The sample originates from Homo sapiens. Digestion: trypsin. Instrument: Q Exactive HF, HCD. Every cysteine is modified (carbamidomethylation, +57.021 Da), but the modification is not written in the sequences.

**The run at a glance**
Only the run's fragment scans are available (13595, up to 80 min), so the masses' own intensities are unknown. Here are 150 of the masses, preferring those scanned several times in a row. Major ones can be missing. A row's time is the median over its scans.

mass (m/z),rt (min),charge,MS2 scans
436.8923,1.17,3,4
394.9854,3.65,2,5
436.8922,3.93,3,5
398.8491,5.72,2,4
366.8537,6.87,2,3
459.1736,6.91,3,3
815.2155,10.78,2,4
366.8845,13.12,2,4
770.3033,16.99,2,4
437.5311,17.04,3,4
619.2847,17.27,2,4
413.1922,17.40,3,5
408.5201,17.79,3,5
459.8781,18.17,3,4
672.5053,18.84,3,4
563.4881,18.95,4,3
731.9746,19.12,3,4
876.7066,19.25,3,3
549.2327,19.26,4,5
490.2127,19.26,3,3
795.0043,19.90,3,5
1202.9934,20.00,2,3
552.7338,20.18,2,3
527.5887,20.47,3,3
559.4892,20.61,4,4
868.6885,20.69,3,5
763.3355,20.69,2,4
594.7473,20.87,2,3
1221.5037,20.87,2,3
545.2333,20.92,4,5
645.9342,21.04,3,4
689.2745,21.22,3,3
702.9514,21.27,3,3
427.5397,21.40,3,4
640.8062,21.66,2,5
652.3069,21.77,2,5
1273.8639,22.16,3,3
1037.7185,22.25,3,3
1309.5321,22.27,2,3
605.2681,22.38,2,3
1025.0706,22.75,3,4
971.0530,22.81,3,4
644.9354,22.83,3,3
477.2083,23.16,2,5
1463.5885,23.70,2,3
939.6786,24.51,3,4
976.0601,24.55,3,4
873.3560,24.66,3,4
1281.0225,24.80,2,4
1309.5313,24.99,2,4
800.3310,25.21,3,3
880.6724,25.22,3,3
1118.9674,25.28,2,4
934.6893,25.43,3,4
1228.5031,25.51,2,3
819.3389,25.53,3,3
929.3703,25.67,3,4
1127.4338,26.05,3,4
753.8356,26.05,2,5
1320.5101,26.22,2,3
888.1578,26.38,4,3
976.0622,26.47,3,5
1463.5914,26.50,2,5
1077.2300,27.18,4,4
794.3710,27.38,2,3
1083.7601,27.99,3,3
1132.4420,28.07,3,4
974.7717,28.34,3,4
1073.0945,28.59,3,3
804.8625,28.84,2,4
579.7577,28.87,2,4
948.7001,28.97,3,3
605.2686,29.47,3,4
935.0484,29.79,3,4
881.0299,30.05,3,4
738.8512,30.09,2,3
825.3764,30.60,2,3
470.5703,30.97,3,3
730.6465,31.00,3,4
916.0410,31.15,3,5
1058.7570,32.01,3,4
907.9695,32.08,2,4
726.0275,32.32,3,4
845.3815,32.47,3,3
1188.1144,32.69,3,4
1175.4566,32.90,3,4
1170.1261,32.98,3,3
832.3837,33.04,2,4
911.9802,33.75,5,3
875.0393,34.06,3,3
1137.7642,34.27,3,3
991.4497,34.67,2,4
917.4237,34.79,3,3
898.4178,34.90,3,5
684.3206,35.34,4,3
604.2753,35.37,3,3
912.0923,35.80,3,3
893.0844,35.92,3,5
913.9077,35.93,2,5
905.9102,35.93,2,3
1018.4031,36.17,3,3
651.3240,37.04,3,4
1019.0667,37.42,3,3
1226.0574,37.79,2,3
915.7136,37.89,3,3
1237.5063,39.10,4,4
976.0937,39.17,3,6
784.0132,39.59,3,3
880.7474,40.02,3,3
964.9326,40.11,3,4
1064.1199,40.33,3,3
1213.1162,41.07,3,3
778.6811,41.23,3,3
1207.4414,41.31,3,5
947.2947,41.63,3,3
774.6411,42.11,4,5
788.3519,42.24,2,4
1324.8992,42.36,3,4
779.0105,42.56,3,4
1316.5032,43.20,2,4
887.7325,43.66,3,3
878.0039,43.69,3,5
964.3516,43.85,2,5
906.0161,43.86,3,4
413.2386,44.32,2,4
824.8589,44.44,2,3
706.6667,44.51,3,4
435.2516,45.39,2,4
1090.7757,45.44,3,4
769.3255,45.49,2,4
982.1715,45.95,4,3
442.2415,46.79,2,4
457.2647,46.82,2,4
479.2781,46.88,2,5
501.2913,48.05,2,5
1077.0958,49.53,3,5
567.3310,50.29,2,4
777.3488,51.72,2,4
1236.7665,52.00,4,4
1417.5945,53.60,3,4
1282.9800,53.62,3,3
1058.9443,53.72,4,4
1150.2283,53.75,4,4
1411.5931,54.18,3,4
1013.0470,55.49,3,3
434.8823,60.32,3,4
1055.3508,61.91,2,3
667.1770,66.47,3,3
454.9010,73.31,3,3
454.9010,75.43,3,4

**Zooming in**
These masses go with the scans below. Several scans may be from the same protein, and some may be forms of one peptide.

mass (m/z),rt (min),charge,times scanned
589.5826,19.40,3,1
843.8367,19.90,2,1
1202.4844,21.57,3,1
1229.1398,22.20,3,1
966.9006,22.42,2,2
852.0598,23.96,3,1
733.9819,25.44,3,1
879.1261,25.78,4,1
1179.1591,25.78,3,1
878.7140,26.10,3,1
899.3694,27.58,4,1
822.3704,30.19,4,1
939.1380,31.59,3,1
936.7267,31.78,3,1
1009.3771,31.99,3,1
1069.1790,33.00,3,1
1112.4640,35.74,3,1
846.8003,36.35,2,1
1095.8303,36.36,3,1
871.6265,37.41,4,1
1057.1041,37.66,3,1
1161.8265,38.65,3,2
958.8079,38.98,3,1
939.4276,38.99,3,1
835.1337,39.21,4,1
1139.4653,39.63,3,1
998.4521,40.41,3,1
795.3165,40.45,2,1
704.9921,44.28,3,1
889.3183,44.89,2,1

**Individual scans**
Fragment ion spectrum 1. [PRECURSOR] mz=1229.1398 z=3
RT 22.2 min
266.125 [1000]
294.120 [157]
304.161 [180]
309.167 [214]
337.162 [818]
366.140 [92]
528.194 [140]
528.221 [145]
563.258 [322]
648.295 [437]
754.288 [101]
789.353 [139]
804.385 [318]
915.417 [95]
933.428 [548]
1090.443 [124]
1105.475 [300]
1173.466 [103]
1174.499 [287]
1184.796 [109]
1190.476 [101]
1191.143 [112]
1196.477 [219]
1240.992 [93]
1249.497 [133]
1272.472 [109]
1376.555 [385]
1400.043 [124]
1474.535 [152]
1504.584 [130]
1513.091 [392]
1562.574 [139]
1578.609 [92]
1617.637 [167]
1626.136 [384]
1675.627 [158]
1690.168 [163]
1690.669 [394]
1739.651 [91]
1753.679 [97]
What each peak is: 304.161 [y(2)]; 648.295 [y(5)]; 804.385 [y(7)]; 933.428 [y(8)]; 1105.475 [y(10)]; 1272.472 [y(11)]; 1474.535 [y(13)]; 266.125 [b(3)]; 337.162 [b(4)]; 563.258 [b(6)]; 789.353 [b(8)]; 1090.443 [b(11)]; 915.417 [y(8)-H2O]; 1174.499 [y(11)-H3PO4]; 1376.555 [y(13)-H3PO4]; 1578.609 [y(15)-H3PO4]; 1249.497 [y(24)-H3PO4++]; 1400.043 [y(27)-H3PO4++]; 1513.091 [y(29)-H3PO4++]; 1626.136 [y(31)-H3PO4++]; 1690.168 [y(33)-H3PO4++]; 309.167 [a(4)]; 1196.477 [precursor-H3PO4+++]; 528.194 [internal-PEGED]; 1690.669 [y(33)-H3PO4++ isotope]
Top hit: AHGAPEPEGEDEKSGPCSSSSDSDS(+79.97)GDEGVSQEER - high
From: a variant or close relative of NF-kappa-B inhibitor beta (NFKBIB, Q15653)

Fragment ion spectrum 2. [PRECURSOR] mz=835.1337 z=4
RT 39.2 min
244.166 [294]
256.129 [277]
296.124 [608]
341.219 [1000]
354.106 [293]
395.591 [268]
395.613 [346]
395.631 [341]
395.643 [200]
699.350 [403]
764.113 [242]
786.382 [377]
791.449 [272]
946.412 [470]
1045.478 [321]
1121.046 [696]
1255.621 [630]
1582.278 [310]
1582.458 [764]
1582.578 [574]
What each peak is: 244.166 [y(2)]; 341.219 [y(3)]; 699.350 [y(6)]; 786.382 [y(7)]; 946.412 [y(8)]; 1045.478 [y(9)]; 1255.621 [y(11)]; 354.106 [b(3)]; 256.129 [b(3)-H3PO4]
Top hit: SVS(+79.97)PESNDSISEELNHFKPIVCSPCTPPK picked at isotope +2 - moderate or S(+79.97)VSPESNDSISEELNHFKPIVCSPCTPPK picked at isotope +2 - very low or S(+79.97)VSPESNDSISEELN(+0.98)HFKPIVCSPCTPPK picked at isotope +1 - very low
From: E3 ubiquitin-protein ligase RNF169 (RNF169, Q8NCN4)

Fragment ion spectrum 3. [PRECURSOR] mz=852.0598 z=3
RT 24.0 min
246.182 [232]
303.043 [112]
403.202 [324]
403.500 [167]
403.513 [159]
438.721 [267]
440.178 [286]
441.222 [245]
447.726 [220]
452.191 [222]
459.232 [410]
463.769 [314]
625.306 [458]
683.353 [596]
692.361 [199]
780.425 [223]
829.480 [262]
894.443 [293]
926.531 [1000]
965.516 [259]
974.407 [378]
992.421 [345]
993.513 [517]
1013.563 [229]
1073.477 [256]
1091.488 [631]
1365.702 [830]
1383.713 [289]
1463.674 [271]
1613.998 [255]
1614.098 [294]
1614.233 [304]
What each peak is: 246.182 [y(2)]; 829.480 [y(7)]; 926.531 [y(8)]; 463.769 [y(8)++]; 1013.563 [y(9)]; 1463.674 [y(13)]; 459.232 [b(4)]; 992.421 [b(9)]; 1091.488 [b(10)]; 1365.702 [y(13)-H3PO4]; 683.353 [y(13)-H3PO4++]; 441.222 [b(4)-H2O]; 625.306 [b(6)-H3PO4]; 452.191 [b(8)-H2O++]; 894.443 [b(9)-H3PO4]; 974.407 [b(9)-H2O]; 447.726 [b(9)-H3PO4++]; 993.513 [b(10)-H3PO4]; 1073.477 [b(10)-H2O]
Top hit: RSSQPS(+79.97)PTAVPAS(+79.97)DSPPTKQEVK - moderate or RSSQPS(+79.97)PTAVPASDS(+79.97)PPTKQEVK - very low
Same sequence; the site is what is uncertain.
From: MAP7 domain-containing protein 1 (MAP7D1, Q3KQU3), if the peptide is right

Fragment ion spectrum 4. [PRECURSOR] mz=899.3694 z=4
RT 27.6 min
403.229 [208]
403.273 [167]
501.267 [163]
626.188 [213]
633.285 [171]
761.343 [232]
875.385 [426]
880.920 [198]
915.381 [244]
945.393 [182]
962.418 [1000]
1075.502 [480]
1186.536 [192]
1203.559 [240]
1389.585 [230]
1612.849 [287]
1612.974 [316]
What each peak is: 633.285 [y(5)]; 761.343 [y(6)]; 875.385 [y(7)]; 962.418 [y(8)]; 1075.502 [y(9)]; 1203.559 [y(10)]; 915.381 [b(8)]; 1389.585 [b(13)]; 945.393 [y(8)-NH3]; 1186.536 [y(10)-NH3]
Top hit: KGNENQDESQTSASS(+79.97)CDETEIQISNQEEAER picked at isotope +1 - very low or KGNENQDESQTSAS(+79.97)SCDETEIQISNQEEAER picked at isotope +1 - very low or KGNENQDESQTSASSCDET(+79.97)EIQISNQEEAER picked at isotope +1 - very low or KGNENQDES(+79.97)QTSASSCDETEIQISNQEEAER picked at isotope +1 - very low
Same sequence; the site is what is uncertain.
From: Nucleolar and spindle-associated protein 1 (NUSAP1, Q9BXS6), if the peptide is right

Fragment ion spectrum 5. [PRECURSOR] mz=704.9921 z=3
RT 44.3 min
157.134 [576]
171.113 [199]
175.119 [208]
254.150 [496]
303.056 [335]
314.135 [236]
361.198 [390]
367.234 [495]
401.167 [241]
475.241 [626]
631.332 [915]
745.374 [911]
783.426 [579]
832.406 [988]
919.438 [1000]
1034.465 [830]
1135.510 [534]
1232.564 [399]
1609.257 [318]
What each peak is: 175.119 [y(1)]; 361.198 [y(2)]; 475.241 [y(3)]; 631.332 [y(5)]; 745.374 [y(6)]; 832.406 [y(7)]; 919.438 [y(8)]; 1034.465 [y(9)]; 1135.510 [y(10)]; 1232.564 [y(11)]; 254.150 [b(3)-H3PO4]; 367.234 [b(4)-H3PO4]; 783.426 [b(8)-H3PO4]; 157.134 [a(2)]; 314.135 [internal-PTD]; 401.167 [internal-SPTD]
Top hit: ALS(+79.97)IESLSPTDSSNGVNWR - moderate or ALSIESLS(+79.97)PTDSSNGVNWR - very low or ALSIES(+79.97)LSPTDSSNGVNWR - very low
Same sequence; the site is what is uncertain.
From: StAR-related lipid transfer protein 13 (STARD13, Q9Y3M8)

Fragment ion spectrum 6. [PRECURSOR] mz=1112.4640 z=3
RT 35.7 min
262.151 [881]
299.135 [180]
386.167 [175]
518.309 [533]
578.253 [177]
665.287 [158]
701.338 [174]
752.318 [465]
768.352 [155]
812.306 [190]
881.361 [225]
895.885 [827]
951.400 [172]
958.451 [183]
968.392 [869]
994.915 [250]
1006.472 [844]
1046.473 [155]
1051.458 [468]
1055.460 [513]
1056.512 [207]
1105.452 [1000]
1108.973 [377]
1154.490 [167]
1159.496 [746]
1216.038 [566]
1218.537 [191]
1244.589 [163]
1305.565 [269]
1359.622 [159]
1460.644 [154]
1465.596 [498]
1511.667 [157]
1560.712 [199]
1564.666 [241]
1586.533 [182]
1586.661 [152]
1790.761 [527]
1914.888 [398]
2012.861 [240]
What each peak is: 262.151 [y(2)]; 578.253 [y(6)]; 665.287 [y(7)]; 752.318 [y(8)]; 881.361 [y(9)]; 968.392 [y(10)]; 1105.452 [y(11)]; 1218.537 [y(12)]; 1305.565 [y(13)]; 1465.596 [y(14)]; 1564.666 [y(15)]; 1790.761 [y(17)]; 895.885 [y(17)++]; 951.400 [y(18)-H2O++]; 994.915 [y(19)-H3PO4++]; 1051.458 [y(20)-H3PO4++]; 1108.973 [y(21)-H3PO4++]; 1159.496 [y(22)-H3PO4++]; 1216.038 [y(23)-H3PO4++]; 1460.644 [y(28)-H3PO4++]; 299.135 [b(3)-H2O]; 386.167 [b(4)-H2O]
Top hit: NTTSSESVLTDLS(+79.97)EPEVCSIHSESSGGSDSR picked at isotope +1 - very high
From: StAR-related lipid transfer protein 13 (STARD13, Q9Y3M8)

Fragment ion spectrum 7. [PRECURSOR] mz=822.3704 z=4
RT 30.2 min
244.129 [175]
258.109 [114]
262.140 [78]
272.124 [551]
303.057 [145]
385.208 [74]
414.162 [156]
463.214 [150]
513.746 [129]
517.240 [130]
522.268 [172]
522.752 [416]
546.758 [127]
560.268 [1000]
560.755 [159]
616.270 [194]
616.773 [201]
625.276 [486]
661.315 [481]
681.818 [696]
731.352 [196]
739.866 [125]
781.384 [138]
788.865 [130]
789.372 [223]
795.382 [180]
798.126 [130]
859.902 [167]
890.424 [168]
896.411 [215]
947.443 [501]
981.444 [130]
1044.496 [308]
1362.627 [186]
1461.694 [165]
What each peak is: 1461.694 [y(12)]; 731.352 [y(12)++]; 788.865 [y(13)++]; 272.124 [b(3)]; 739.866 [y(13)-H3PO4++]; 244.129 [a(3)]; 789.372 [y(13)++ isotope]
Top hit: SPSQDFSFIEDTEILDS(+79.97)AMYRSRANLGR picked at isotope +1 - very low or SPSQDFSFIEDTEILDSAMYRS(+79.97)RANLGR picked at isotope +1 - very low or SPSQ(+0.98)DFSFIEDTEILDS(+79.97)AMYRSRANLGR - very low
From: 182 kDa tankyrase-1-binding protein (TNKS1BP1, Q9C0C2), if the peptide is right

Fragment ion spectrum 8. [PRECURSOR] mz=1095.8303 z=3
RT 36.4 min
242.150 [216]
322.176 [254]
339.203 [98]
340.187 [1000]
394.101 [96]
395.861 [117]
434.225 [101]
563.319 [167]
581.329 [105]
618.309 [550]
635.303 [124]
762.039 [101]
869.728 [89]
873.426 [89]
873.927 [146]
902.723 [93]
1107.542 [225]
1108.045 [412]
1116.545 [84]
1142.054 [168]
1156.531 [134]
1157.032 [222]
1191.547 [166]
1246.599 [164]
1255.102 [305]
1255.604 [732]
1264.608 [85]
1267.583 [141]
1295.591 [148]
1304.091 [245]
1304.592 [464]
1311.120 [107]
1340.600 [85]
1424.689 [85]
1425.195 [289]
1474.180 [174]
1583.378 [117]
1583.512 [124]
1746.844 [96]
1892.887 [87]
What each peak is: 434.225 [y(4)]; 618.309 [y(6)]; 1156.531 [y(22)++]; 242.150 [b(2)]; 339.203 [b(3)]; 581.329 [b(5)]; 1267.583 [y(12)-H3PO4]; 873.426 [y(17)-H3PO4++]; 1107.542 [y(22)-H3PO4++]; 1304.091 [y(25)-H3PO4++]; 322.176 [b(3)-NH3]; 563.319 [b(5)-H2O]; 340.187 [internal-PLE]; 394.101 [internal-PES(+79.97)]; 873.927 [y(17)-H3PO4++ isotope]; 1108.045 [y(22)-H3PO4++ isotope]; 1157.032 [y(22)++ isotope]; 1304.592 [y(25)-H3PO4++ isotope]
Top hit: QLPLEPES(+79.97)PSGQVGPRPAPPQEES(+79.97)PSSEAK - high
From: MAP7 domain-containing protein 1 (MAP7D1, Q3KQU3)

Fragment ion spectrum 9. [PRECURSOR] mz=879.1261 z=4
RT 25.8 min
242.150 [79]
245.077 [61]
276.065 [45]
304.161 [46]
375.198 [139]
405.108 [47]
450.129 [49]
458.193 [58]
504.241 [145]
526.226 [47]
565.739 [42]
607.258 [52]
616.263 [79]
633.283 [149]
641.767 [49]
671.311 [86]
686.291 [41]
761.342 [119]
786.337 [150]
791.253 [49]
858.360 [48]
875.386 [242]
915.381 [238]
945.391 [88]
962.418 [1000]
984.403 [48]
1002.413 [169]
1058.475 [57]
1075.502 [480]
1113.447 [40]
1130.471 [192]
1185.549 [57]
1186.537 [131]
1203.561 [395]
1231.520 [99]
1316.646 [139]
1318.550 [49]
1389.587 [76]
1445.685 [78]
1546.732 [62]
What each peak is: 304.161 [y(2)]; 375.198 [y(3)]; 504.241 [y(4)]; 633.283 [y(5)]; 761.342 [y(6)]; 875.386 [y(7)]; 962.418 [y(8)]; 1075.502 [y(9)]; 1203.561 [y(10)]; 1316.646 [y(11)]; 1445.685 [y(12)]; 1546.732 [y(13)]; 671.311 [b(6)]; 786.337 [b(7)]; 915.381 [b(8)]; 458.193 [b(8)++]; 1002.413 [b(9)]; 1130.471 [b(10)]; 565.739 [b(10)++]; 1231.520 [b(11)]; 616.263 [b(11)++]; 1318.550 [b(12)]; 1389.587 [b(13)]; 858.360 [y(7)-NH3]; 945.391 [y(8)-NH3]; 1058.475 [y(9)-NH3]; 1185.549 [y(10)-H2O]; 1186.537 [y(10)-NH3]; 526.226 [b(5)-NH3]; 984.403 [b(9)-H2O]; 1113.447 [b(10)-NH3]; 607.258 [b(11)-H2O++]; 686.291 [b(13)-H2O++]; 242.150 [internal-IQ]; 245.077 [internal-DE]; 276.065 [internal-CD]; 405.108 [internal-CDE]; 450.129 [internal-SSCD]
Top hit: KGNENQDESQTSASSCDETEIQISNQEEAER - very high
From: Nucleolar and spindle-associated protein 1 (NUSAP1, Q9BXS6)

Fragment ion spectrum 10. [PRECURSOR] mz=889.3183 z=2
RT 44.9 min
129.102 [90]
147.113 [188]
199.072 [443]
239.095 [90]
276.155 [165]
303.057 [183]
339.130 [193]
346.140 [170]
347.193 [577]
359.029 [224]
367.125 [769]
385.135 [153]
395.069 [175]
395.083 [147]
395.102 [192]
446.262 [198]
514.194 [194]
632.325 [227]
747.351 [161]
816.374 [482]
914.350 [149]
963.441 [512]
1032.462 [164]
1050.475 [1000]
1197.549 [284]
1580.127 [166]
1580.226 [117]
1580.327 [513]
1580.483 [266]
What each peak is: 147.113 [y(1)]; 276.155 [y(2)]; 347.193 [y(3)]; 446.262 [y(4)]; 632.325 [y(6)]; 747.351 [y(7)]; 914.350 [y(8)]; 129.102 [y(1)-H2O]; 816.374 [y(8)-H3PO4]; 963.441 [y(9)-H3PO4]; 1050.475 [y(10)-H3PO4]; 1197.549 [y(11)-H3PO4]; 385.135 [b(4)-H3PO4]
Top hit: EGS(+79.97)EFSFS(+79.97)DGEVAEK - very high
From: Serine/threonine-protein kinase RIO2 (RIOK2, Q9BVS4)

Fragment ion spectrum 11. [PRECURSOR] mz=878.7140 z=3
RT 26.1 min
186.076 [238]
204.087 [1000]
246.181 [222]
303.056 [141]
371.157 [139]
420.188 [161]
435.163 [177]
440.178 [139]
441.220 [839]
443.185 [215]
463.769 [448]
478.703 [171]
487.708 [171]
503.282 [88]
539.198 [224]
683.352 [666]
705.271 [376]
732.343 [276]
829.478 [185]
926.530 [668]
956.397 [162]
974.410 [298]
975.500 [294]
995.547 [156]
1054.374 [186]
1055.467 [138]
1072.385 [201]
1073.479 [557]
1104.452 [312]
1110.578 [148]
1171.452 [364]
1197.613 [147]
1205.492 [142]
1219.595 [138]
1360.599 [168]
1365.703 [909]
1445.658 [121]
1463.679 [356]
What each peak is: 246.181 [y(2)]; 503.282 [y(4)]; 829.478 [y(7)]; 926.530 [y(8)]; 463.769 [y(8)++]; 1463.679 [y(13)]; 732.343 [y(13)++]; 539.198 [b(4)]; 1072.385 [b(9)]; 1171.452 [b(10)]; 995.547 [y(9)-H3PO4]; 1110.578 [y(10)-H3PO4]; 1197.613 [y(11)-H3PO4]; 1365.703 [y(13)-H3PO4]; 1445.658 [y(13)-H2O]; 683.352 [y(13)-H3PO4++]; 441.220 [b(4)-H3PO4]; 705.271 [b(6)-H3PO4]; 974.410 [b(9)-H3PO4]; 1054.374 [b(9)-H2O]; 487.708 [b(9)-H3PO4++]; 1073.479 [b(10)-H3PO4]; 371.157 [internal-PASD]
Top hit: RS(+79.97)SQPS(+79.97)PTAVPASDS(+79.97)PPTKQEVK - low or RSS(+79.97)QPS(+79.97)PTAVPASDS(+79.97)PPTKQEVK - low
Same sequence; the site is what is uncertain.
From: MAP7 domain-containing protein 1 (MAP7D1, Q3KQU3)

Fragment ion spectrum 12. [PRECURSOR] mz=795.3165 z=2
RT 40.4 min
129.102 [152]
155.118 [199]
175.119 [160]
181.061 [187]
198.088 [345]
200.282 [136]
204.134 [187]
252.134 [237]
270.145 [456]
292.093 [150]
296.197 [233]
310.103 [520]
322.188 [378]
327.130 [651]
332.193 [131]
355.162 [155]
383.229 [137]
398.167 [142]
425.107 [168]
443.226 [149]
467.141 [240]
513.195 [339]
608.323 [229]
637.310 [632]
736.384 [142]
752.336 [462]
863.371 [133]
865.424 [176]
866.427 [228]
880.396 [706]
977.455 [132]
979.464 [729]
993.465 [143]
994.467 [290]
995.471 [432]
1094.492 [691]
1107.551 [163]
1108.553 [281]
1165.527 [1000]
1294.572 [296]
What each peak is: 175.119 [y(1)]; 322.188 [y(2)]; 637.310 [y(4)]; 752.336 [y(5)]; 880.396 [y(6)]; 979.464 [y(7)]; 1094.492 [y(8)]; 1165.527 [y(9)]; 1294.572 [y(10)]; 425.107 [b(3)]; 863.371 [y(6)-NH3]; 198.088 [b(2)-H3PO4]; 327.130 [b(3)-H3PO4]; 398.167 [b(4)-H3PO4]; 513.195 [b(5)-H3PO4]
Top hit: S(+79.97)QEADVQDWEFR - very high
From: 182 kDa tankyrase-1-binding protein (TNKS1BP1, Q9C0C2)

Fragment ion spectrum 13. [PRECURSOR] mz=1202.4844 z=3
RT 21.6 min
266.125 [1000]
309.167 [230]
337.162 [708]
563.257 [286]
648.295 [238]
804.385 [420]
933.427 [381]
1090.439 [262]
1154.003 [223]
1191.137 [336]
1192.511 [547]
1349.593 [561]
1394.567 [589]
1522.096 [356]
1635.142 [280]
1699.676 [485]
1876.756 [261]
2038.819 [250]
Relative to scan 1, this peptide measures about 79.97 Da lighter. The peaks in common include scan 1's b(3), b(4), b(6), b(11), y(5), y(7) and y(8). Moved by the same mass: scan 1's y(11) to 1192.511, y(13) to 1394.567.
What each peak is: 648.295 [y(5)]; 804.385 [y(7)]; 933.427 [y(8)]; 1192.511 [y(11)]; 1394.567 [y(13)]; 1522.096 [y(29)++]; 1635.142 [y(31)++]; 266.125 [b(3)]; 337.162 [b(4)]; 563.257 [b(6)]; 1090.439 [b(11)]; 309.167 [a(4)]
Top hit: AHGAPEPEGEDEKSGPCSSSSDSDSGDEGVSQEER - high
From: a variant or close relative of NF-kappa-B inhibitor beta (NFKBIB, Q15653)

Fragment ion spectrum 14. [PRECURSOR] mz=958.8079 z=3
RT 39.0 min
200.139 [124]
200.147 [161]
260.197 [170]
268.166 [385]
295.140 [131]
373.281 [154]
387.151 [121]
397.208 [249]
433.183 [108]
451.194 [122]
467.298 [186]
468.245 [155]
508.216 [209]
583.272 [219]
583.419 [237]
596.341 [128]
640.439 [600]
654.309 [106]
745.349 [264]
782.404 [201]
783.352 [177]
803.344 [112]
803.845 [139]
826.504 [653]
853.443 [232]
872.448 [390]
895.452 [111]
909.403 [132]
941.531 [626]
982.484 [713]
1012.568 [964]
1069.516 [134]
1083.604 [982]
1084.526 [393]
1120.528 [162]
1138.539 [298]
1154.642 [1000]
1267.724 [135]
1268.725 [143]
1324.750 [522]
What each peak is: 260.197 [y(2)]; 373.281 [y(3)]; 583.419 [y(5)]; 640.439 [y(6)]; 826.504 [y(8)]; 941.531 [y(9)]; 1012.568 [y(10)]; 1083.604 [y(11)]; 1154.642 [y(12)]; 1267.724 [y(13)]; 1324.750 [y(14)]; 200.139 [b(2)]; 467.298 [b(5)]; 596.341 [b(6)]; 782.404 [b(8)]; 853.443 [b(9)]; 982.484 [b(10)]; 1069.516 [b(11)]; 803.344 [b(16)++]; 1138.539 [b(12)-H3PO4]; 268.166 [internal-PAV]; 387.151 [internal-EADA]; 397.208 [internal-PAVE]; 468.245 [internal-PAVEA]; 583.272 [internal-PAVEAD]; 803.845 [b(16)++ isotope]; 1268.725 [y(13) isotope]
Top hit: KAPAVEADAESS(+79.97)PSQGLAAADGEGPLLLK picked at isotope +2 - high or KAPAVEADAESSPS(+79.97)QGLAAADGEGPLLLK picked at isotope +2 - very low
Same sequence; the site is what is uncertain.
From: DDB1- and CUL4-associated factor 12-like protein 1 (DCAF12L1, Q5VU92)

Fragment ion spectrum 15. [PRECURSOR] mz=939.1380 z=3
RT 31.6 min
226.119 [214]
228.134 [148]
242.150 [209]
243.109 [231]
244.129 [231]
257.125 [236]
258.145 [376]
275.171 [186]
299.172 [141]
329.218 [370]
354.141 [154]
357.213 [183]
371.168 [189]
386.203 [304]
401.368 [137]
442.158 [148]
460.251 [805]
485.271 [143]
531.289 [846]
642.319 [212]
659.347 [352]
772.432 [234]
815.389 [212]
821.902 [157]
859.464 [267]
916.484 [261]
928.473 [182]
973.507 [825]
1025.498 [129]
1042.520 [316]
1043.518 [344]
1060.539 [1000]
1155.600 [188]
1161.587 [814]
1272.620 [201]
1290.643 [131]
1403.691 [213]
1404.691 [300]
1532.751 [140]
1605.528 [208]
What each peak is: 275.171 [y(2)]; 460.251 [y(4)]; 531.289 [y(5)]; 659.347 [y(6)]; 772.432 [y(7)]; 859.464 [y(8)]; 916.484 [y(9)]; 973.507 [y(10)]; 1060.539 [y(11)]; 1161.587 [y(12)]; 1403.691 [y(14)]; 244.129 [b(3)]; 357.213 [b(4)]; 485.271 [b(5)]; 815.389 [b(9)]; 928.473 [b(10)]; 1042.520 [b(11)]; 1155.600 [b(12)]; 258.145 [y(2)-NH3]; 386.203 [y(3)-NH3]; 642.319 [y(6)-NH3]; 1043.518 [y(11)-NH3]; 1272.620 [y(13)-NH3]; 226.119 [b(3)-H2O]; 1025.498 [b(11)-NH3]; 329.218 [a(4)]; 228.134 [internal-LN]; 242.150 [internal-LQ]; 243.109 [internal-QN]; 257.125 [internal-QQ]; 299.172 [internal-GLQ]; 371.168 [internal-QQN]; 1404.691 [y(14) isotope]
Top hit: VSGLQGSDALNIQQNQTSGGSLQAGQQK picked at isotope +1 - moderate
From: Transcription factor Sp1 (SP1, P08047), if the peptide is right

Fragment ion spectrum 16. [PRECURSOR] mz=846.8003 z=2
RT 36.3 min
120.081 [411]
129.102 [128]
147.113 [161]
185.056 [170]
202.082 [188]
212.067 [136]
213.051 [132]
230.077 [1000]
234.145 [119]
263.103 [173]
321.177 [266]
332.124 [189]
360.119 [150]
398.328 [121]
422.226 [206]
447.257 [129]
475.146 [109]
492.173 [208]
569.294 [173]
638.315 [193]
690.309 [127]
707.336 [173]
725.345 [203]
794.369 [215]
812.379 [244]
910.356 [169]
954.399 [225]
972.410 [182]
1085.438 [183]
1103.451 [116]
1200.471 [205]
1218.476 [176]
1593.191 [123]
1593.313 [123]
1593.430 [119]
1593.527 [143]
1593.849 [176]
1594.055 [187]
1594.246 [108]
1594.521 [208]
What each peak is: 147.113 [y(1)]; 234.145 [y(2)]; 321.177 [y(3)]; 422.226 [y(4)]; 569.294 [y(5)]; 910.356 [y(8)]; 230.077 [b(2)]; 492.173 [b(4)]; 129.102 [y(1)-H2O]; 638.315 [y(6)-H3PO4]; 725.345 [y(7)-H3PO4]; 812.379 [y(8)-H3PO4]; 972.410 [y(9)-H3PO4]; 1103.451 [y(10)-H3PO4]; 1218.476 [y(11)-H3PO4]; 212.067 [b(2)-H2O]; 213.051 [b(2)-NH3]; 360.119 [b(3)-NH3]; 475.146 [b(4)-NH3]; 202.082 [a(2)]; 263.103 [internal-FD]; 120.081 [imm(F)]
Top hit: DNFDMCSSS(+79.97)FTSSK - high or DNFDMCSS(+79.97)SFTSSK - very low
Same sequence; the site is what is uncertain.
From: Serine/threonine-protein kinase 33 (STK33, Q9BYT3)

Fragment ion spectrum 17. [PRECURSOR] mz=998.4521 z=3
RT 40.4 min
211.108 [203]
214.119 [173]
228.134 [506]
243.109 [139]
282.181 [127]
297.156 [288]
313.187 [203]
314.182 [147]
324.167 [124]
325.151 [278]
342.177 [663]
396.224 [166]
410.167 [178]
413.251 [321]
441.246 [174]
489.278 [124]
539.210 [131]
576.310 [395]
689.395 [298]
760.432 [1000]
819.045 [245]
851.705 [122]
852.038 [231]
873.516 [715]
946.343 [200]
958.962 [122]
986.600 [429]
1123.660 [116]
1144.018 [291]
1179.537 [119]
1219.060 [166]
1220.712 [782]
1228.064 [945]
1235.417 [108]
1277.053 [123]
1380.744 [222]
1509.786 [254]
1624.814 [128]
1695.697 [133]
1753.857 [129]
What each peak is: 489.278 [y(4)]; 576.310 [y(5)]; 689.395 [y(6)]; 760.432 [y(7)]; 873.516 [y(8)]; 986.600 [y(9)]; 1123.660 [y(10)]; 1220.712 [y(11)]; 1380.744 [y(12)]; 1509.786 [y(13)]; 1624.814 [y(14)]; 1753.857 [y(15)]; 958.962 [y(16)++]; 1277.053 [y(22)++]; 228.134 [b(2)]; 342.177 [b(4)]; 441.246 [b(5)]; 1144.018 [y(20)-H3PO4++]; 1179.537 [y(21)-H3PO4++]; 1228.064 [y(22)-H3PO4++]; 211.108 [b(2)-NH3]; 324.167 [b(4)-H2O]; 325.151 [b(4)-NH3]; 314.182 [a(4)]; 413.251 [a(5)]; 214.119 [internal-GGV]; 243.109 [internal-QGG]
Top hit: VQGGVPAGS(+79.97)DEYEDECPHLIALSSLNR - very high
From: Serine/threonine-protein kinase RIO2 (RIOK2, Q9BVS4)

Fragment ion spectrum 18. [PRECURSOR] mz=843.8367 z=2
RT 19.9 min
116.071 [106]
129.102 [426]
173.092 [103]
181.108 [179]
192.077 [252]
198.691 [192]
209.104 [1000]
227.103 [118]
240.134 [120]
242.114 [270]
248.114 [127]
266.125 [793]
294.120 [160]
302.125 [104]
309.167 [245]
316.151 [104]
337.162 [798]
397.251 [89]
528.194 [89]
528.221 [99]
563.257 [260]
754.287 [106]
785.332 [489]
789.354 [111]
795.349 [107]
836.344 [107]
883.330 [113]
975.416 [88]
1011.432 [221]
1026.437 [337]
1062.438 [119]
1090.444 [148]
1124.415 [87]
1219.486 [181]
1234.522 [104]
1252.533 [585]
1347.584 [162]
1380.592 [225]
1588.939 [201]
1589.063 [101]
Compared with scan 1, this peptide measures about 1998.74 Da lighter. Recurring here: scan 1's b(3), b(4), b(6), b(8) and b(11).
What each peak is: 116.071 [y(1)]; 173.092 [y(2)]; 1124.415 [y(10)]; 209.104 [b(2)]; 266.125 [b(3)]; 337.162 [b(4)]; 563.257 [b(6)]; 789.354 [b(8)]; 975.416 [b(10)]; 1090.444 [b(11)]; 1219.486 [b(12)]; 1347.584 [b(13)]; 242.114 [y(3)-H3PO4]; 1026.437 [y(10)-H3PO4]; 1252.533 [y(12)-H3PO4]; 1380.592 [y(14)-H3PO4]; 248.114 [b(3)-H2O]; 181.108 [a(2)]; 309.167 [a(4)]; 227.103 [internal-PE]; 528.194 [internal-PEGED]
Top hit: AHGAPEPEGEDEKS(+79.97)GP - very high
From: NF-kappa-B inhibitor beta (NFKBIB, Q15653)

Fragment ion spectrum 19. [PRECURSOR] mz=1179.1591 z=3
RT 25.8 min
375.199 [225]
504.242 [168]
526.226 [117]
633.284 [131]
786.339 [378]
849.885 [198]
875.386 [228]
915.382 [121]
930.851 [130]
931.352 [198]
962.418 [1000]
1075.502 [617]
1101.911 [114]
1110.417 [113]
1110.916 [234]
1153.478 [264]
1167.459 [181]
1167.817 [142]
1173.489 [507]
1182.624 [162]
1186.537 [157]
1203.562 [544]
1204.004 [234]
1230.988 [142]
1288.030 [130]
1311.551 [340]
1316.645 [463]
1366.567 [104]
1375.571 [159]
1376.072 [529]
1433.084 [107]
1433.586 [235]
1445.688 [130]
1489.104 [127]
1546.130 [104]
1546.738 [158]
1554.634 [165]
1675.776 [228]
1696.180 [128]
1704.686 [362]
What each peak is: 375.199 [y(3)]; 504.242 [y(4)]; 633.284 [y(5)]; 875.386 [y(7)]; 962.418 [y(8)]; 1075.502 [y(9)]; 1203.562 [y(10)]; 1316.645 [y(11)]; 1445.688 [y(12)]; 1546.738 [y(13)]; 1675.776 [y(14)]; 1375.571 [y(24)++]; 1433.084 [y(25)++]; 786.339 [b(7)]; 915.382 [b(8)]; 930.851 [b(17)++]; 1110.417 [b(20)++]; 1230.988 [b(22)++]; 1186.537 [y(10)-NH3]; 1366.567 [y(24)-H2O++]; 526.226 [b(5)-NH3]; 1101.911 [b(20)-NH3++]; 1173.489 [precursor-NH3+++]; 931.352 [b(17)++ isotope]; 1110.916 [b(20)++ isotope]; 1433.586 [y(25)++ isotope]
Top hit: KGNENQDESQTSASSCDETEIQISNQEEAER with a sodium ion in place of a proton (+21.982 Da) (unlocalised) - low
From: Nucleolar and spindle-associated protein 1 (NUSAP1, Q9BXS6), if the peptide is right

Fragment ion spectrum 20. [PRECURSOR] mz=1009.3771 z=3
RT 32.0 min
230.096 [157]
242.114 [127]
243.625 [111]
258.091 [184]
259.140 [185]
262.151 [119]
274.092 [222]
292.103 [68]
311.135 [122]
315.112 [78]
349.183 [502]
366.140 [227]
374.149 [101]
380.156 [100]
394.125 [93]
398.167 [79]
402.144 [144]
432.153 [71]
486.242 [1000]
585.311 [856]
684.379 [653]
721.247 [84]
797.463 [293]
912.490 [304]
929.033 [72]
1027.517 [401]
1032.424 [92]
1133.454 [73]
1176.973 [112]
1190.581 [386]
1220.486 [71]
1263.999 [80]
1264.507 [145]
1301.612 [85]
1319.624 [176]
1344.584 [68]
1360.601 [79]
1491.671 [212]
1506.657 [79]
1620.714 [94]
What each peak is: 262.151 [y(2)]; 349.183 [y(3)]; 486.242 [y(4)]; 243.625 [y(4)++]; 585.311 [y(5)]; 684.379 [y(6)]; 797.463 [y(7)]; 912.490 [y(8)]; 1027.517 [y(9)]; 1190.581 [y(10)]; 1319.624 [y(11)]; 1491.671 [y(13)]; 1620.714 [y(14)]; 242.114 [b(3)]; 402.144 [b(4)]; 1301.612 [y(11)-H2O]; 1032.424 [y(19)-H3PO4++]; 1133.454 [y(21)-H3PO4++]; 1176.973 [y(22)-H3PO4++]; 1220.486 [y(23)-H3PO4++]; 1263.999 [y(24)-H3PO4++]; 374.149 [a(4)]; 230.096 [internal-PC-CO]; 258.091 [internal-PC]; 315.112 [internal-GPC]; 394.125 [internal-YDD]; 432.153 [internal-PCSS]; 1264.507 [y(24)-H3PO4++ isotope]
Top hit: SGPCSSSSDS(+79.97)DSGDEGDEYDDIVVHSSR - low or SGPCSSSSDSDS(+79.97)GDEGDEYDDIVVHSSR - low or SGPCSSSS(+79.97)DSDSGDEGDEYDDIVVHSSR - very low
Same sequence; the site is what is uncertain.
From: NF-kappa-B inhibitor beta (NFKBIB, Q15653)

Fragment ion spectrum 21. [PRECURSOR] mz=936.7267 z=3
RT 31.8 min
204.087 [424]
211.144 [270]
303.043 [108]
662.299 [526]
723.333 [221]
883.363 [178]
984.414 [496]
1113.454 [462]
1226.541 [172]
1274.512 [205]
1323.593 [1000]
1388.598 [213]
What each peak is: 723.333 [y(6)]; 883.363 [y(7)]; 984.414 [y(8)]; 1113.454 [y(9)]; 1226.541 [y(10)]; 1323.593 [y(11)]; 662.299 [y(11)++]; 1274.512 [b(12)-H3PO4]; 211.144 [internal-IP]
Top hit: AEQDS(+79.97)DNKSSTEIPLETCCSSELK - very low or AEQDSDNKSS(+79.97)TEIPLETCCSSELK - very low or AEQDSDNKS(+79.97)STEIPLETCCSSELK - very low or AEQDSDNKSST(+79.97)EIPLETCCSSELK - very low
Same sequence; the site is what is uncertain.
From: E3 ubiquitin-protein ligase RNF169 (RNF169, Q8NCN4)

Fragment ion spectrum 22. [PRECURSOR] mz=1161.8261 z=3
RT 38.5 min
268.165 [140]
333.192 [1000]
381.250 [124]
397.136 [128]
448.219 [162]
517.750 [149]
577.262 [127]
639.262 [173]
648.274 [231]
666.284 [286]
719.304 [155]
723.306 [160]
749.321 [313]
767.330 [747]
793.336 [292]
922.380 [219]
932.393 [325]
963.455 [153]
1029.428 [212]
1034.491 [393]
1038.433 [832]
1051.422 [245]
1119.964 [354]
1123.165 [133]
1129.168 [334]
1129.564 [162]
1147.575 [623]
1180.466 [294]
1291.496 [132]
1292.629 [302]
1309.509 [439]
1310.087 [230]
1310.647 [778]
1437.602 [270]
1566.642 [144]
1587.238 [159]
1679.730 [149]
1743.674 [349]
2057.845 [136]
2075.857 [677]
What each peak is: 333.192 [y(2)]; 448.219 [y(3)]; 577.262 [y(4)]; 793.336 [y(6)]; 922.380 [y(7)]; 1051.422 [y(8)]; 1180.466 [y(9)]; 1309.509 [y(10)]; 1437.602 [y(11)]; 719.304 [y(11)++]; 1566.642 [y(12)]; 1679.730 [y(13)]; 666.284 [b(6)]; 767.330 [b(7)]; 963.455 [b(9)]; 1034.491 [b(10)]; 517.750 [b(10)++]; 1147.575 [b(11)]; 1310.647 [b(12)]; 1291.496 [y(10)-H2O]; 932.393 [y(15)-H3PO4++]; 2075.857 [y(17)-H3PO4]; 1038.433 [y(17)-H3PO4++]; 1119.964 [y(18)-H3PO4++]; 1310.087 [y(22)-H3PO4++]; 648.274 [b(6)-H2O]; 749.321 [b(7)-H2O]; 1129.564 [b(11)-H2O]; 1292.629 [b(12)-H2O]; 1129.168 [precursor-H3PO4+++]; 268.165 [internal-PVA]; 381.250 [internal-PVAL]
Top hit: TPDTNHTPVALYPDS(+79.97)DLEKEEEESEEDWK - very high
From: NF-kappa-B inhibitor beta (NFKBIB, Q15653)

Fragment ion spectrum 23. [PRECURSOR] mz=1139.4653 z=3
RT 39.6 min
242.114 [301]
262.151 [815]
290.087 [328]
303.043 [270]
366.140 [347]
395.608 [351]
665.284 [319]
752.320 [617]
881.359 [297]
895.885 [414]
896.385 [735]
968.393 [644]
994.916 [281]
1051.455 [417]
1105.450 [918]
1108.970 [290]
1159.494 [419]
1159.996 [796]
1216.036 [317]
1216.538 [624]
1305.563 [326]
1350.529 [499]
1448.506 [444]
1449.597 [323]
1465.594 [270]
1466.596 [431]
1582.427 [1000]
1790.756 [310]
What each peak is: 262.151 [y(2)]; 665.284 [y(7)]; 752.320 [y(8)]; 881.359 [y(9)]; 968.393 [y(10)]; 1105.450 [y(11)]; 1305.563 [y(13)]; 1465.594 [y(14)]; 1790.756 [y(17)]; 895.885 [y(17)++]; 994.916 [y(19)-H3PO4++]; 1051.455 [y(20)-H3PO4++]; 1108.970 [y(21)-H3PO4++]; 1159.494 [y(22)-H3PO4++]; 1216.036 [y(23)-H3PO4++]; 896.385 [y(17)++ isotope]; 1159.996 [y(22)-H3PO4++ isotope]; 1216.538 [y(23)-H3PO4++ isotope]; 1466.596 [y(14) isotope]
Top hit: NTTS(+79.97)SESVLTDLS(+79.97)EPEVCSIHSESSGGSDSR picked at isotope +2 - very low or NTTSS(+79.97)ESVLTDLS(+79.97)EPEVCSIHSESSGGSDSR picked at isotope +2 - very low or NTTSSES(+79.97)VLTDLS(+79.97)EPEVCSIHSESSGGSDSR picked at isotope +2 - very low or NT(+79.97)TSSESVLTDLS(+79.97)EPEVCSIHSESSGGSDSR picked at isotope +2 - very low
Same sequence; the site is what is uncertain.
From: StAR-related lipid transfer protein 13 (STARD13, Q9Y3M8), if the peptide is right

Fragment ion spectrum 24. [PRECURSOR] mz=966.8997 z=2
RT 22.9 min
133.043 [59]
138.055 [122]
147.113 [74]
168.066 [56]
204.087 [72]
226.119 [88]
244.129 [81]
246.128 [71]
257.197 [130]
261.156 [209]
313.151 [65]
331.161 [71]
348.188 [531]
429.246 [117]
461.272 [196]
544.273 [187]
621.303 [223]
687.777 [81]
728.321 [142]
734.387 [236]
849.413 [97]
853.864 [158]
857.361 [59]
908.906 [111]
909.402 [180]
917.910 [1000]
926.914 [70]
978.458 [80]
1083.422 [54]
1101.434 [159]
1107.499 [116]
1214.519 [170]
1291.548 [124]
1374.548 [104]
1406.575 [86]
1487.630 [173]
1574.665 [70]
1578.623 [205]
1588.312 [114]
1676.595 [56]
What each peak is: 147.113 [y(1)]; 261.156 [y(2)]; 348.188 [y(3)]; 461.272 [y(4)]; 621.303 [y(5)]; 734.387 [y(6)]; 849.413 [y(7)]; 978.458 [y(8)]; 1107.499 [y(9)]; 1676.595 [y(14)]; 257.197 [b(2)]; 429.246 [b(4)]; 544.273 [b(5)]; 244.129 [y(2)-NH3]; 331.161 [y(3)-NH3]; 1291.548 [y(11)-H3PO4]; 1406.575 [y(12)-H3PO4]; 1578.623 [y(14)-H3PO4]; 853.864 [y(15)-H3PO4++]; 728.321 [b(7)-H3PO4]; 857.361 [b(8)-H3PO4]; 1101.434 [b(10)-H3PO4]; 1214.519 [b(11)-H3PO4]; 1374.548 [b(12)-H3PO4]; 687.777 [b(12)-H3PO4++]; 1487.630 [b(13)-H3PO4]; 1574.665 [b(14)-H3PO4]; 917.910 [precursor-H3PO4++]; 133.043 [imm(C(cam))]
Top hit: KKGDDS(+79.97)DEEDLCISNK - very high
From: StAR-related lipid transfer protein 13 (STARD13, Q9Y3M8)

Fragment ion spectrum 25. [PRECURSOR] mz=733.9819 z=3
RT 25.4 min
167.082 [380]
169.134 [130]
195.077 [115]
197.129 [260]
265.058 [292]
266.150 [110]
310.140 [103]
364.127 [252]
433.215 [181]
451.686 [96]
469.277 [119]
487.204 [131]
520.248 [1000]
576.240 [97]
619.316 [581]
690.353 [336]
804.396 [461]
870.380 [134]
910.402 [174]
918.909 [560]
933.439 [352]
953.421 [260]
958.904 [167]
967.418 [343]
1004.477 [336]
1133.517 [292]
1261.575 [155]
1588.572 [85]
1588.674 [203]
What each peak is: 433.215 [y(4)]; 520.248 [y(5)]; 619.316 [y(6)]; 690.353 [y(7)]; 804.396 [y(8)]; 933.439 [y(9)]; 1004.477 [y(10)]; 1133.517 [y(11)]; 1261.575 [y(12)]; 870.380 [y(16)++]; 918.909 [y(17)++]; 197.129 [b(2)]; 364.127 [b(3)]; 910.402 [y(17)-NH3++]; 953.421 [y(18)-H3PO4++]; 266.150 [b(3)-H3PO4]; 169.134 [a(2)]; 265.058 [internal-PS(+79.97)]; 310.140 [internal-PPD]; 576.240 [internal-PPDEH]
Top hit: VPS(+79.97)PPDEHQEAENAVSSGNR - very high
From: Nucleolar and spindle-associated protein 1 (NUSAP1, Q9BXS6)

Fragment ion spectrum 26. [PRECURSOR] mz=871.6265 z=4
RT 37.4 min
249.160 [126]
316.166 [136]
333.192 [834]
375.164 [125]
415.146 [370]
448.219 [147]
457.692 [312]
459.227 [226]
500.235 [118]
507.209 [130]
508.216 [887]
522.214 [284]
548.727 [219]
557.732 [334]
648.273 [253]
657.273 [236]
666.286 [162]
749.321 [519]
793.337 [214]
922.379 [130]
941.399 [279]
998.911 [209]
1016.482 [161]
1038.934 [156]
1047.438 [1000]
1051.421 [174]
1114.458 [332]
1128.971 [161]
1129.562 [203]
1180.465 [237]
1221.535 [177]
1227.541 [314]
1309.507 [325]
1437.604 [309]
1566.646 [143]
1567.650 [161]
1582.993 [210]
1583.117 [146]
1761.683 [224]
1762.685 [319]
The same neutral mass as scan 22, at another charge. A modification may sit on another residue here, which would move the fragments between the two sites. The peaks in common include scan 22's y(3), y(6), y(7), y(8), y(9), y(10), y(11) and y(12).
What each peak is: 333.192 [y(2)]; 448.219 [y(3)]; 793.337 [y(6)]; 922.379 [y(7)]; 1051.421 [y(8)]; 1180.465 [y(9)]; 1309.507 [y(10)]; 1437.604 [y(11)]; 1566.646 [y(12)]; 941.399 [y(15)++]; 998.911 [y(16)++]; 1047.438 [y(17)++]; 1128.971 [y(18)++]; 522.214 [b(9)++]; 1114.458 [b(10)]; 557.732 [b(10)++]; 1227.541 [b(11)]; 316.166 [y(2)-NH3]; 1038.934 [y(17)-NH3++]; 648.273 [b(6)-H3PO4]; 749.321 [b(7)-H3PO4]; 375.164 [b(7)-H3PO4++]; 415.146 [b(7)-H2O++]; 1016.482 [b(10)-H3PO4]; 548.727 [b(10)-H2O++]; 1129.562 [b(11)-H3PO4]; 657.273 [internal-PDSDLE]; 666.286 [internal-PDTNHT]; 1567.650 [y(12) isotope]
Top hit: T(+79.97)PDTNHTPVALYPDSDLEKEEEESEEDWK - low or TPDTNHT(+79.97)PVALYPDSDLEKEEEESEEDWK - very low or TPDT(+79.97)NHTPVALYPDSDLEKEEEESEEDWK - very low
Same sequence; the site is what is uncertain.
From: NF-kappa-B inhibitor beta (NFKBIB, Q15653)

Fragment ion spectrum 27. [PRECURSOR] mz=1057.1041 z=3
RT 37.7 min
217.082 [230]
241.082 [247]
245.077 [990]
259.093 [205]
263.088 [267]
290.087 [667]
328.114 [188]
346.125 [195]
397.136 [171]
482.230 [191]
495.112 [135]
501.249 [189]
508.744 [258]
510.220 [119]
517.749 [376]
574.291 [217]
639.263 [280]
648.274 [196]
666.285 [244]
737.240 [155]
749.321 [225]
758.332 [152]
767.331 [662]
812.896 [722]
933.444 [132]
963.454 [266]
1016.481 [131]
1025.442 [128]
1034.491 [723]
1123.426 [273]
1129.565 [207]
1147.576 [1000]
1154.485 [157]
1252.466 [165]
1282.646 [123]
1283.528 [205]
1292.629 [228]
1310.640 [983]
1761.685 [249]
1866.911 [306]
Compared with scan 22, this peptide measures about 314.17 Da lighter. Shared peaks include scan 22's b(6), b(7), b(9), b(10), b(10)++, b(11) and b(12). Moved by the same mass: scan 22's y(4) to 263.088 (y(2) here), y(11) to 1123.426 (y(9) here), y(12) to 1252.466 (y(10) here).
What each peak is: 263.088 [y(2)]; 1123.426 [y(9)]; 1252.466 [y(10)]; 666.285 [b(6)]; 767.331 [b(7)]; 963.454 [b(9)]; 482.230 [b(9)++]; 1034.491 [b(10)]; 517.749 [b(10)++]; 1147.576 [b(11)]; 574.291 [b(11)++]; 1310.640 [b(12)]; 245.077 [y(2)-H2O]; 1761.685 [y(15)-H3PO4]; 648.274 [b(6)-H2O]; 749.321 [b(7)-H2O]; 1016.481 [b(10)-H2O]; 508.744 [b(10)-H2O++]; 1129.565 [b(11)-H2O]; 1292.629 [b(12)-H2O]; 1282.646 [a(12)]; 217.082 [internal-DT]; 241.082 [internal-EE-H2O]; 259.093 [internal-EE]; 328.114 [internal-EES-H2O]; 346.125 [internal-EES]; 495.112 [internal-PDS(+79.97)D]; 737.240 [internal-PDS(+79.97)DLE]
Top hit: TPDTNHTPVALYPDS(+79.97)DLEKEEEESEED - high
From: NF-kappa-B inhibitor beta (NFKBIB, Q15653)

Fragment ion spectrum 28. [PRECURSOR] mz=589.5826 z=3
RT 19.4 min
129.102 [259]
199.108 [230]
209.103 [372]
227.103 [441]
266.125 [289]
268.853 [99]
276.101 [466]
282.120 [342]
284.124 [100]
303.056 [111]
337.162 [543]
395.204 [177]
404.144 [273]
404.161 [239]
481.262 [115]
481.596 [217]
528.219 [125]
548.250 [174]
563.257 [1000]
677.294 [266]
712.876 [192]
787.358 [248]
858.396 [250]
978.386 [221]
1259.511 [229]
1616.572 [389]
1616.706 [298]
Against scan 13, this peptide measures about 1838.71 Da lighter. Recurring here: scan 13's b(3), b(4) and b(6).
What each peak is: 276.101 [y(2)]; 548.250 [y(5)]; 677.294 [y(6)]; 978.386 [y(9)]; 209.103 [b(2)]; 266.125 [b(3)]; 337.162 [b(4)]; 563.257 [b(6)]; 199.108 [internal-PE-CO]; 227.103 [internal-PE]; 284.124 [internal-PEG]
Top hit: AHGAPEPEGEDEKSGPC - very high
From: NF-kappa-B inhibitor beta (NFKBIB, Q15653)

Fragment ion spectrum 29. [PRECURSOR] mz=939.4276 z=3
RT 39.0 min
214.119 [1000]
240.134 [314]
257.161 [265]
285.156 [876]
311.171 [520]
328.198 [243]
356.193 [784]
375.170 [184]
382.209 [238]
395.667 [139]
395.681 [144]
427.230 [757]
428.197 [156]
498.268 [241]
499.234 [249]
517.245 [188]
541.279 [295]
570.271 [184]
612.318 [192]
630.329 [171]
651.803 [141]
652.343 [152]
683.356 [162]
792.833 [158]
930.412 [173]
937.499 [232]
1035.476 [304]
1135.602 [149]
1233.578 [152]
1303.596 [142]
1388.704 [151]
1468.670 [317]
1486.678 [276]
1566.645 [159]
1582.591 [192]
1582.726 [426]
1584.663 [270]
What each peak is: 356.193 [b(3)]; 427.230 [b(4)]; 541.279 [b(5)]; 1388.704 [b(12)]; 328.198 [a(3)]
Top hit: QINANFDLRTSQS(+79.97)VLAMLAY(+79.97)NMR - very low or QINANFDLRTS(+79.97)QS(+79.97)VLAMLAYNMR - very low or QINANFDLRTS(+79.97)QSVLAMLAY(+79.97)NMR - very low
Same sequence; the site is what is uncertain.
From: Gliomedin (GLDN, Q6ZMI3), if the peptide is right

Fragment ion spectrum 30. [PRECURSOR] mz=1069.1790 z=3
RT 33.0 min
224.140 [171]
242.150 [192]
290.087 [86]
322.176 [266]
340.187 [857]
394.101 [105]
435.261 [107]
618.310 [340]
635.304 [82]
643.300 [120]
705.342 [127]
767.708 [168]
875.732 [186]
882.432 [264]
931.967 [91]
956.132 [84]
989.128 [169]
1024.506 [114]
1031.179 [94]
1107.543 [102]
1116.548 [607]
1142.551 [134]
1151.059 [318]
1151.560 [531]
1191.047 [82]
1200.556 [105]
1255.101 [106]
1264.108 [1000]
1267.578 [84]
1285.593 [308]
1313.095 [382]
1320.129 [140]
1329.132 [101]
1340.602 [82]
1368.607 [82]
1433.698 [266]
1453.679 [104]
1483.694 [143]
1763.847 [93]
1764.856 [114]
Compared with scan 8, this peptide measures about 79.95 Da lighter. Shared peaks include scan 8's b(2) and y(6). Shifted by that mass, divided by the ion's charge: that scan's y(22)++ to 1116.548.
What each peak is: 618.310 [y(6)]; 705.342 [y(7)]; 1285.593 [y(12)]; 643.300 [y(12)++]; 1453.679 [y(14)]; 1763.847 [y(17)]; 882.432 [y(17)++]; 931.967 [y(18)++]; 1024.506 [y(20)++]; 1116.548 [y(22)++]; 1313.095 [y(25)++]; 242.150 [b(2)]; 1267.578 [y(12)-H2O]; 1107.543 [y(22)-H2O++]; 1151.059 [y(23)-H3PO4++]; 1191.047 [y(23)-H2O++]; 1264.108 [y(25)-H3PO4++]; 1368.607 [y(26)-H2O++]; 1433.698 [y(28)-H3PO4++]; 224.140 [b(2)-H2O]; 322.176 [b(3)-NH3]; 435.261 [b(4)-NH3]; 340.187 [internal-PLE]; 394.101 [internal-PES(+79.97)]; 1151.560 [y(23)-H3PO4++ isotope]; 1764.856 [y(17) isotope]
Top hit: QLPLEPES(+79.97)PSGQVGPRPAPPQEESPSSEAK - high
From: MAP7 domain-containing protein 1 (MAP7D1, Q3KQU3)

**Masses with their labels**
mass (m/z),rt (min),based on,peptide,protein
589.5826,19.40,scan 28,AHGAPEPEGEDEKSGPC,NFKBIB
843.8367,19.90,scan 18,AHGAPEPEGEDEKS(+79.97)GP,NFKBIB
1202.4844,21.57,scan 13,AHGAPEPEGEDEKSGPCSSSSDSDSGDEGVSQEER,a variant or close relative of NFKBIB
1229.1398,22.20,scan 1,AHGAPEPEGEDEKSGPCSSSSDSDS(+79.97)GDEGVSQEER,a variant or close relative of NFKBIB
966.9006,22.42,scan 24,KKGDDS(+79.97)DEEDLCISNK,STARD13
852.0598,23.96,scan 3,RSSQPS(+79.97)PTAVPAS(+79.97)DSPPTKQEVK (uncertain),"MAP7D1, if the peptide is right"
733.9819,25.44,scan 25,VPS(+79.97)PPDEHQEAENAVSSGNR,NUSAP1
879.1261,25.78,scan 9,KGNENQDESQTSASSCDETEIQISNQEEAER,NUSAP1
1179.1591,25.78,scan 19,"KGNENQDESQTSASSCDETEIQISNQEEAER, carrying a sodium ion in place of a proton (+21.982 Da) at an undetermined site (only a guess)","NUSAP1, if the peptide is right"
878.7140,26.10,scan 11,RS(+79.97)SQPS(+79.97)PTAVPASDS(+79.97)PPTKQEVK (site uncertain),MAP7D1
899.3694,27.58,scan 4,KGNENQDESQTSASS(+79.97)CDETEIQISNQEEAER picked at isotope +1 (only a guess),"NUSAP1, if the peptide is right"
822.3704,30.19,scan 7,SPSQDFSFIEDTEILDS(+79.97)AMYRSRANLGR picked at isotope +1 (only a guess),"TNKS1BP1, if the peptide is right"
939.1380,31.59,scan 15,VSGLQGSDALNIQQNQTSGGSLQAGQQK picked at isotope +1 (uncertain),"SP1, if the peptide is right"
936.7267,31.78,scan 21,AEQDS(+79.97)DNKSSTEIPLETCCSSELK (site uncertain),RNF169
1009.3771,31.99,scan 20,SGPCSSSSDS(+79.97)DSGDEGDEYDDIVVHSSR (site uncertain),NFKBIB
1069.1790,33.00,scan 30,QLPLEPES(+79.97)PSGQVGPRPAPPQEESPSSEAK,MAP7D1
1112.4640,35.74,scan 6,NTTSSESVLTDLS(+79.97)EPEVCSIHSESSGGSDSR picked at isotope +1,STARD13
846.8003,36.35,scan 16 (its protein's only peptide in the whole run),DNFDMCSSS(+79.97)FTSSK (site uncertain),STK33 (rests on one peptide)
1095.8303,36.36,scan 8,QLPLEPES(+79.97)PSGQVGPRPAPPQEES(+79.97)PSSEAK,MAP7D1
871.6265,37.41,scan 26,T(+79.97)PDTNHTPVALYPDSDLEKEEEESEEDWK (site uncertain),NFKBIB
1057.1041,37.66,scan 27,TPDTNHTPVALYPDS(+79.97)DLEKEEEESEED,NFKBIB
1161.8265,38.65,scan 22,TPDTNHTPVALYPDS(+79.97)DLEKEEEESEEDWK,NFKBIB
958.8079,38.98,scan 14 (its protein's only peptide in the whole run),KAPAVEADAESS(+79.97)PSQGLAAADGEGPLLLK picked at isotope +2 (site uncertain),DCAF12L1 (rests on one peptide)
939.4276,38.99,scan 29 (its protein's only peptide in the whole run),QINANFDLRTSQS(+79.97)VLAMLAY(+79.97)NMR (only a guess),"GLDN, if the peptide is right (rests on one peptide)"
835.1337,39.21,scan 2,SVS(+79.97)PESNDSISEELNHFKPIVCSPCTPPK picked at isotope +2 (modification uncertain),RNF169
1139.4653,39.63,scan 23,NTTS(+79.97)SESVLTDLS(+79.97)EPEVCSIHSESSGGSDSR picked at isotope +2 (only a guess),"STARD13, if the peptide is right"
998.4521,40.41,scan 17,VQGGVPAGS(+79.97)DEYEDECPHLIALSSLNR,RIOK2
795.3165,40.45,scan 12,S(+79.97)QEADVQDWEFR,TNKS1BP1
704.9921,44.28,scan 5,ALS(+79.97)IESLSPTDSSNGVNWR (site uncertain),STARD13
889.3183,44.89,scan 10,EGS(+79.97)EFSFS(+79.97)DGEVAEK,RIOK2

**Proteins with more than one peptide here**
- Scans 1, 13, 18, 20, 22, 26, 27 and 28: 6 peptides of NF-kappa-B inhibitor beta (NFKBIB, Q15653) or of its close relatives.
- Scans 2 and 21: 2 peptides of E3 ubiquitin-protein ligase RNF169 (RNF169, Q8NCN4). These scans cover residues 366-394 and 512-535 of its 708 residues.
- Scans 5, 6 and 24: 3 peptides of StAR-related lipid transfer protein 13 (STARD13, Q9Y3M8). These scans cover residues 128-143, 179-209 and 409-427 of its 1113 residues. Scan 23 may belong here too.
- Scans 8, 11 and 30: 2 peptides of MAP7 domain-containing protein 1 (MAP7D1, Q3KQU3). These scans cover residues 63-92 and 111-133 of its 841 residues. Scan 3 may belong here too.
- Scans 9 and 25: 2 peptides of Nucleolar and spindle-associated protein 1 (NUSAP1, Q9BXS6). These scans cover residues 49-79 and 133-152 of its 441 residues. Scans 4 and 19 may belong here too.
- Scans 10 and 17: 2 peptides of Serine/threonine-protein kinase RIO2 (RIOK2, Q9BVS4). These scans cover residues 330-344 and 434-460 of its 552 residues.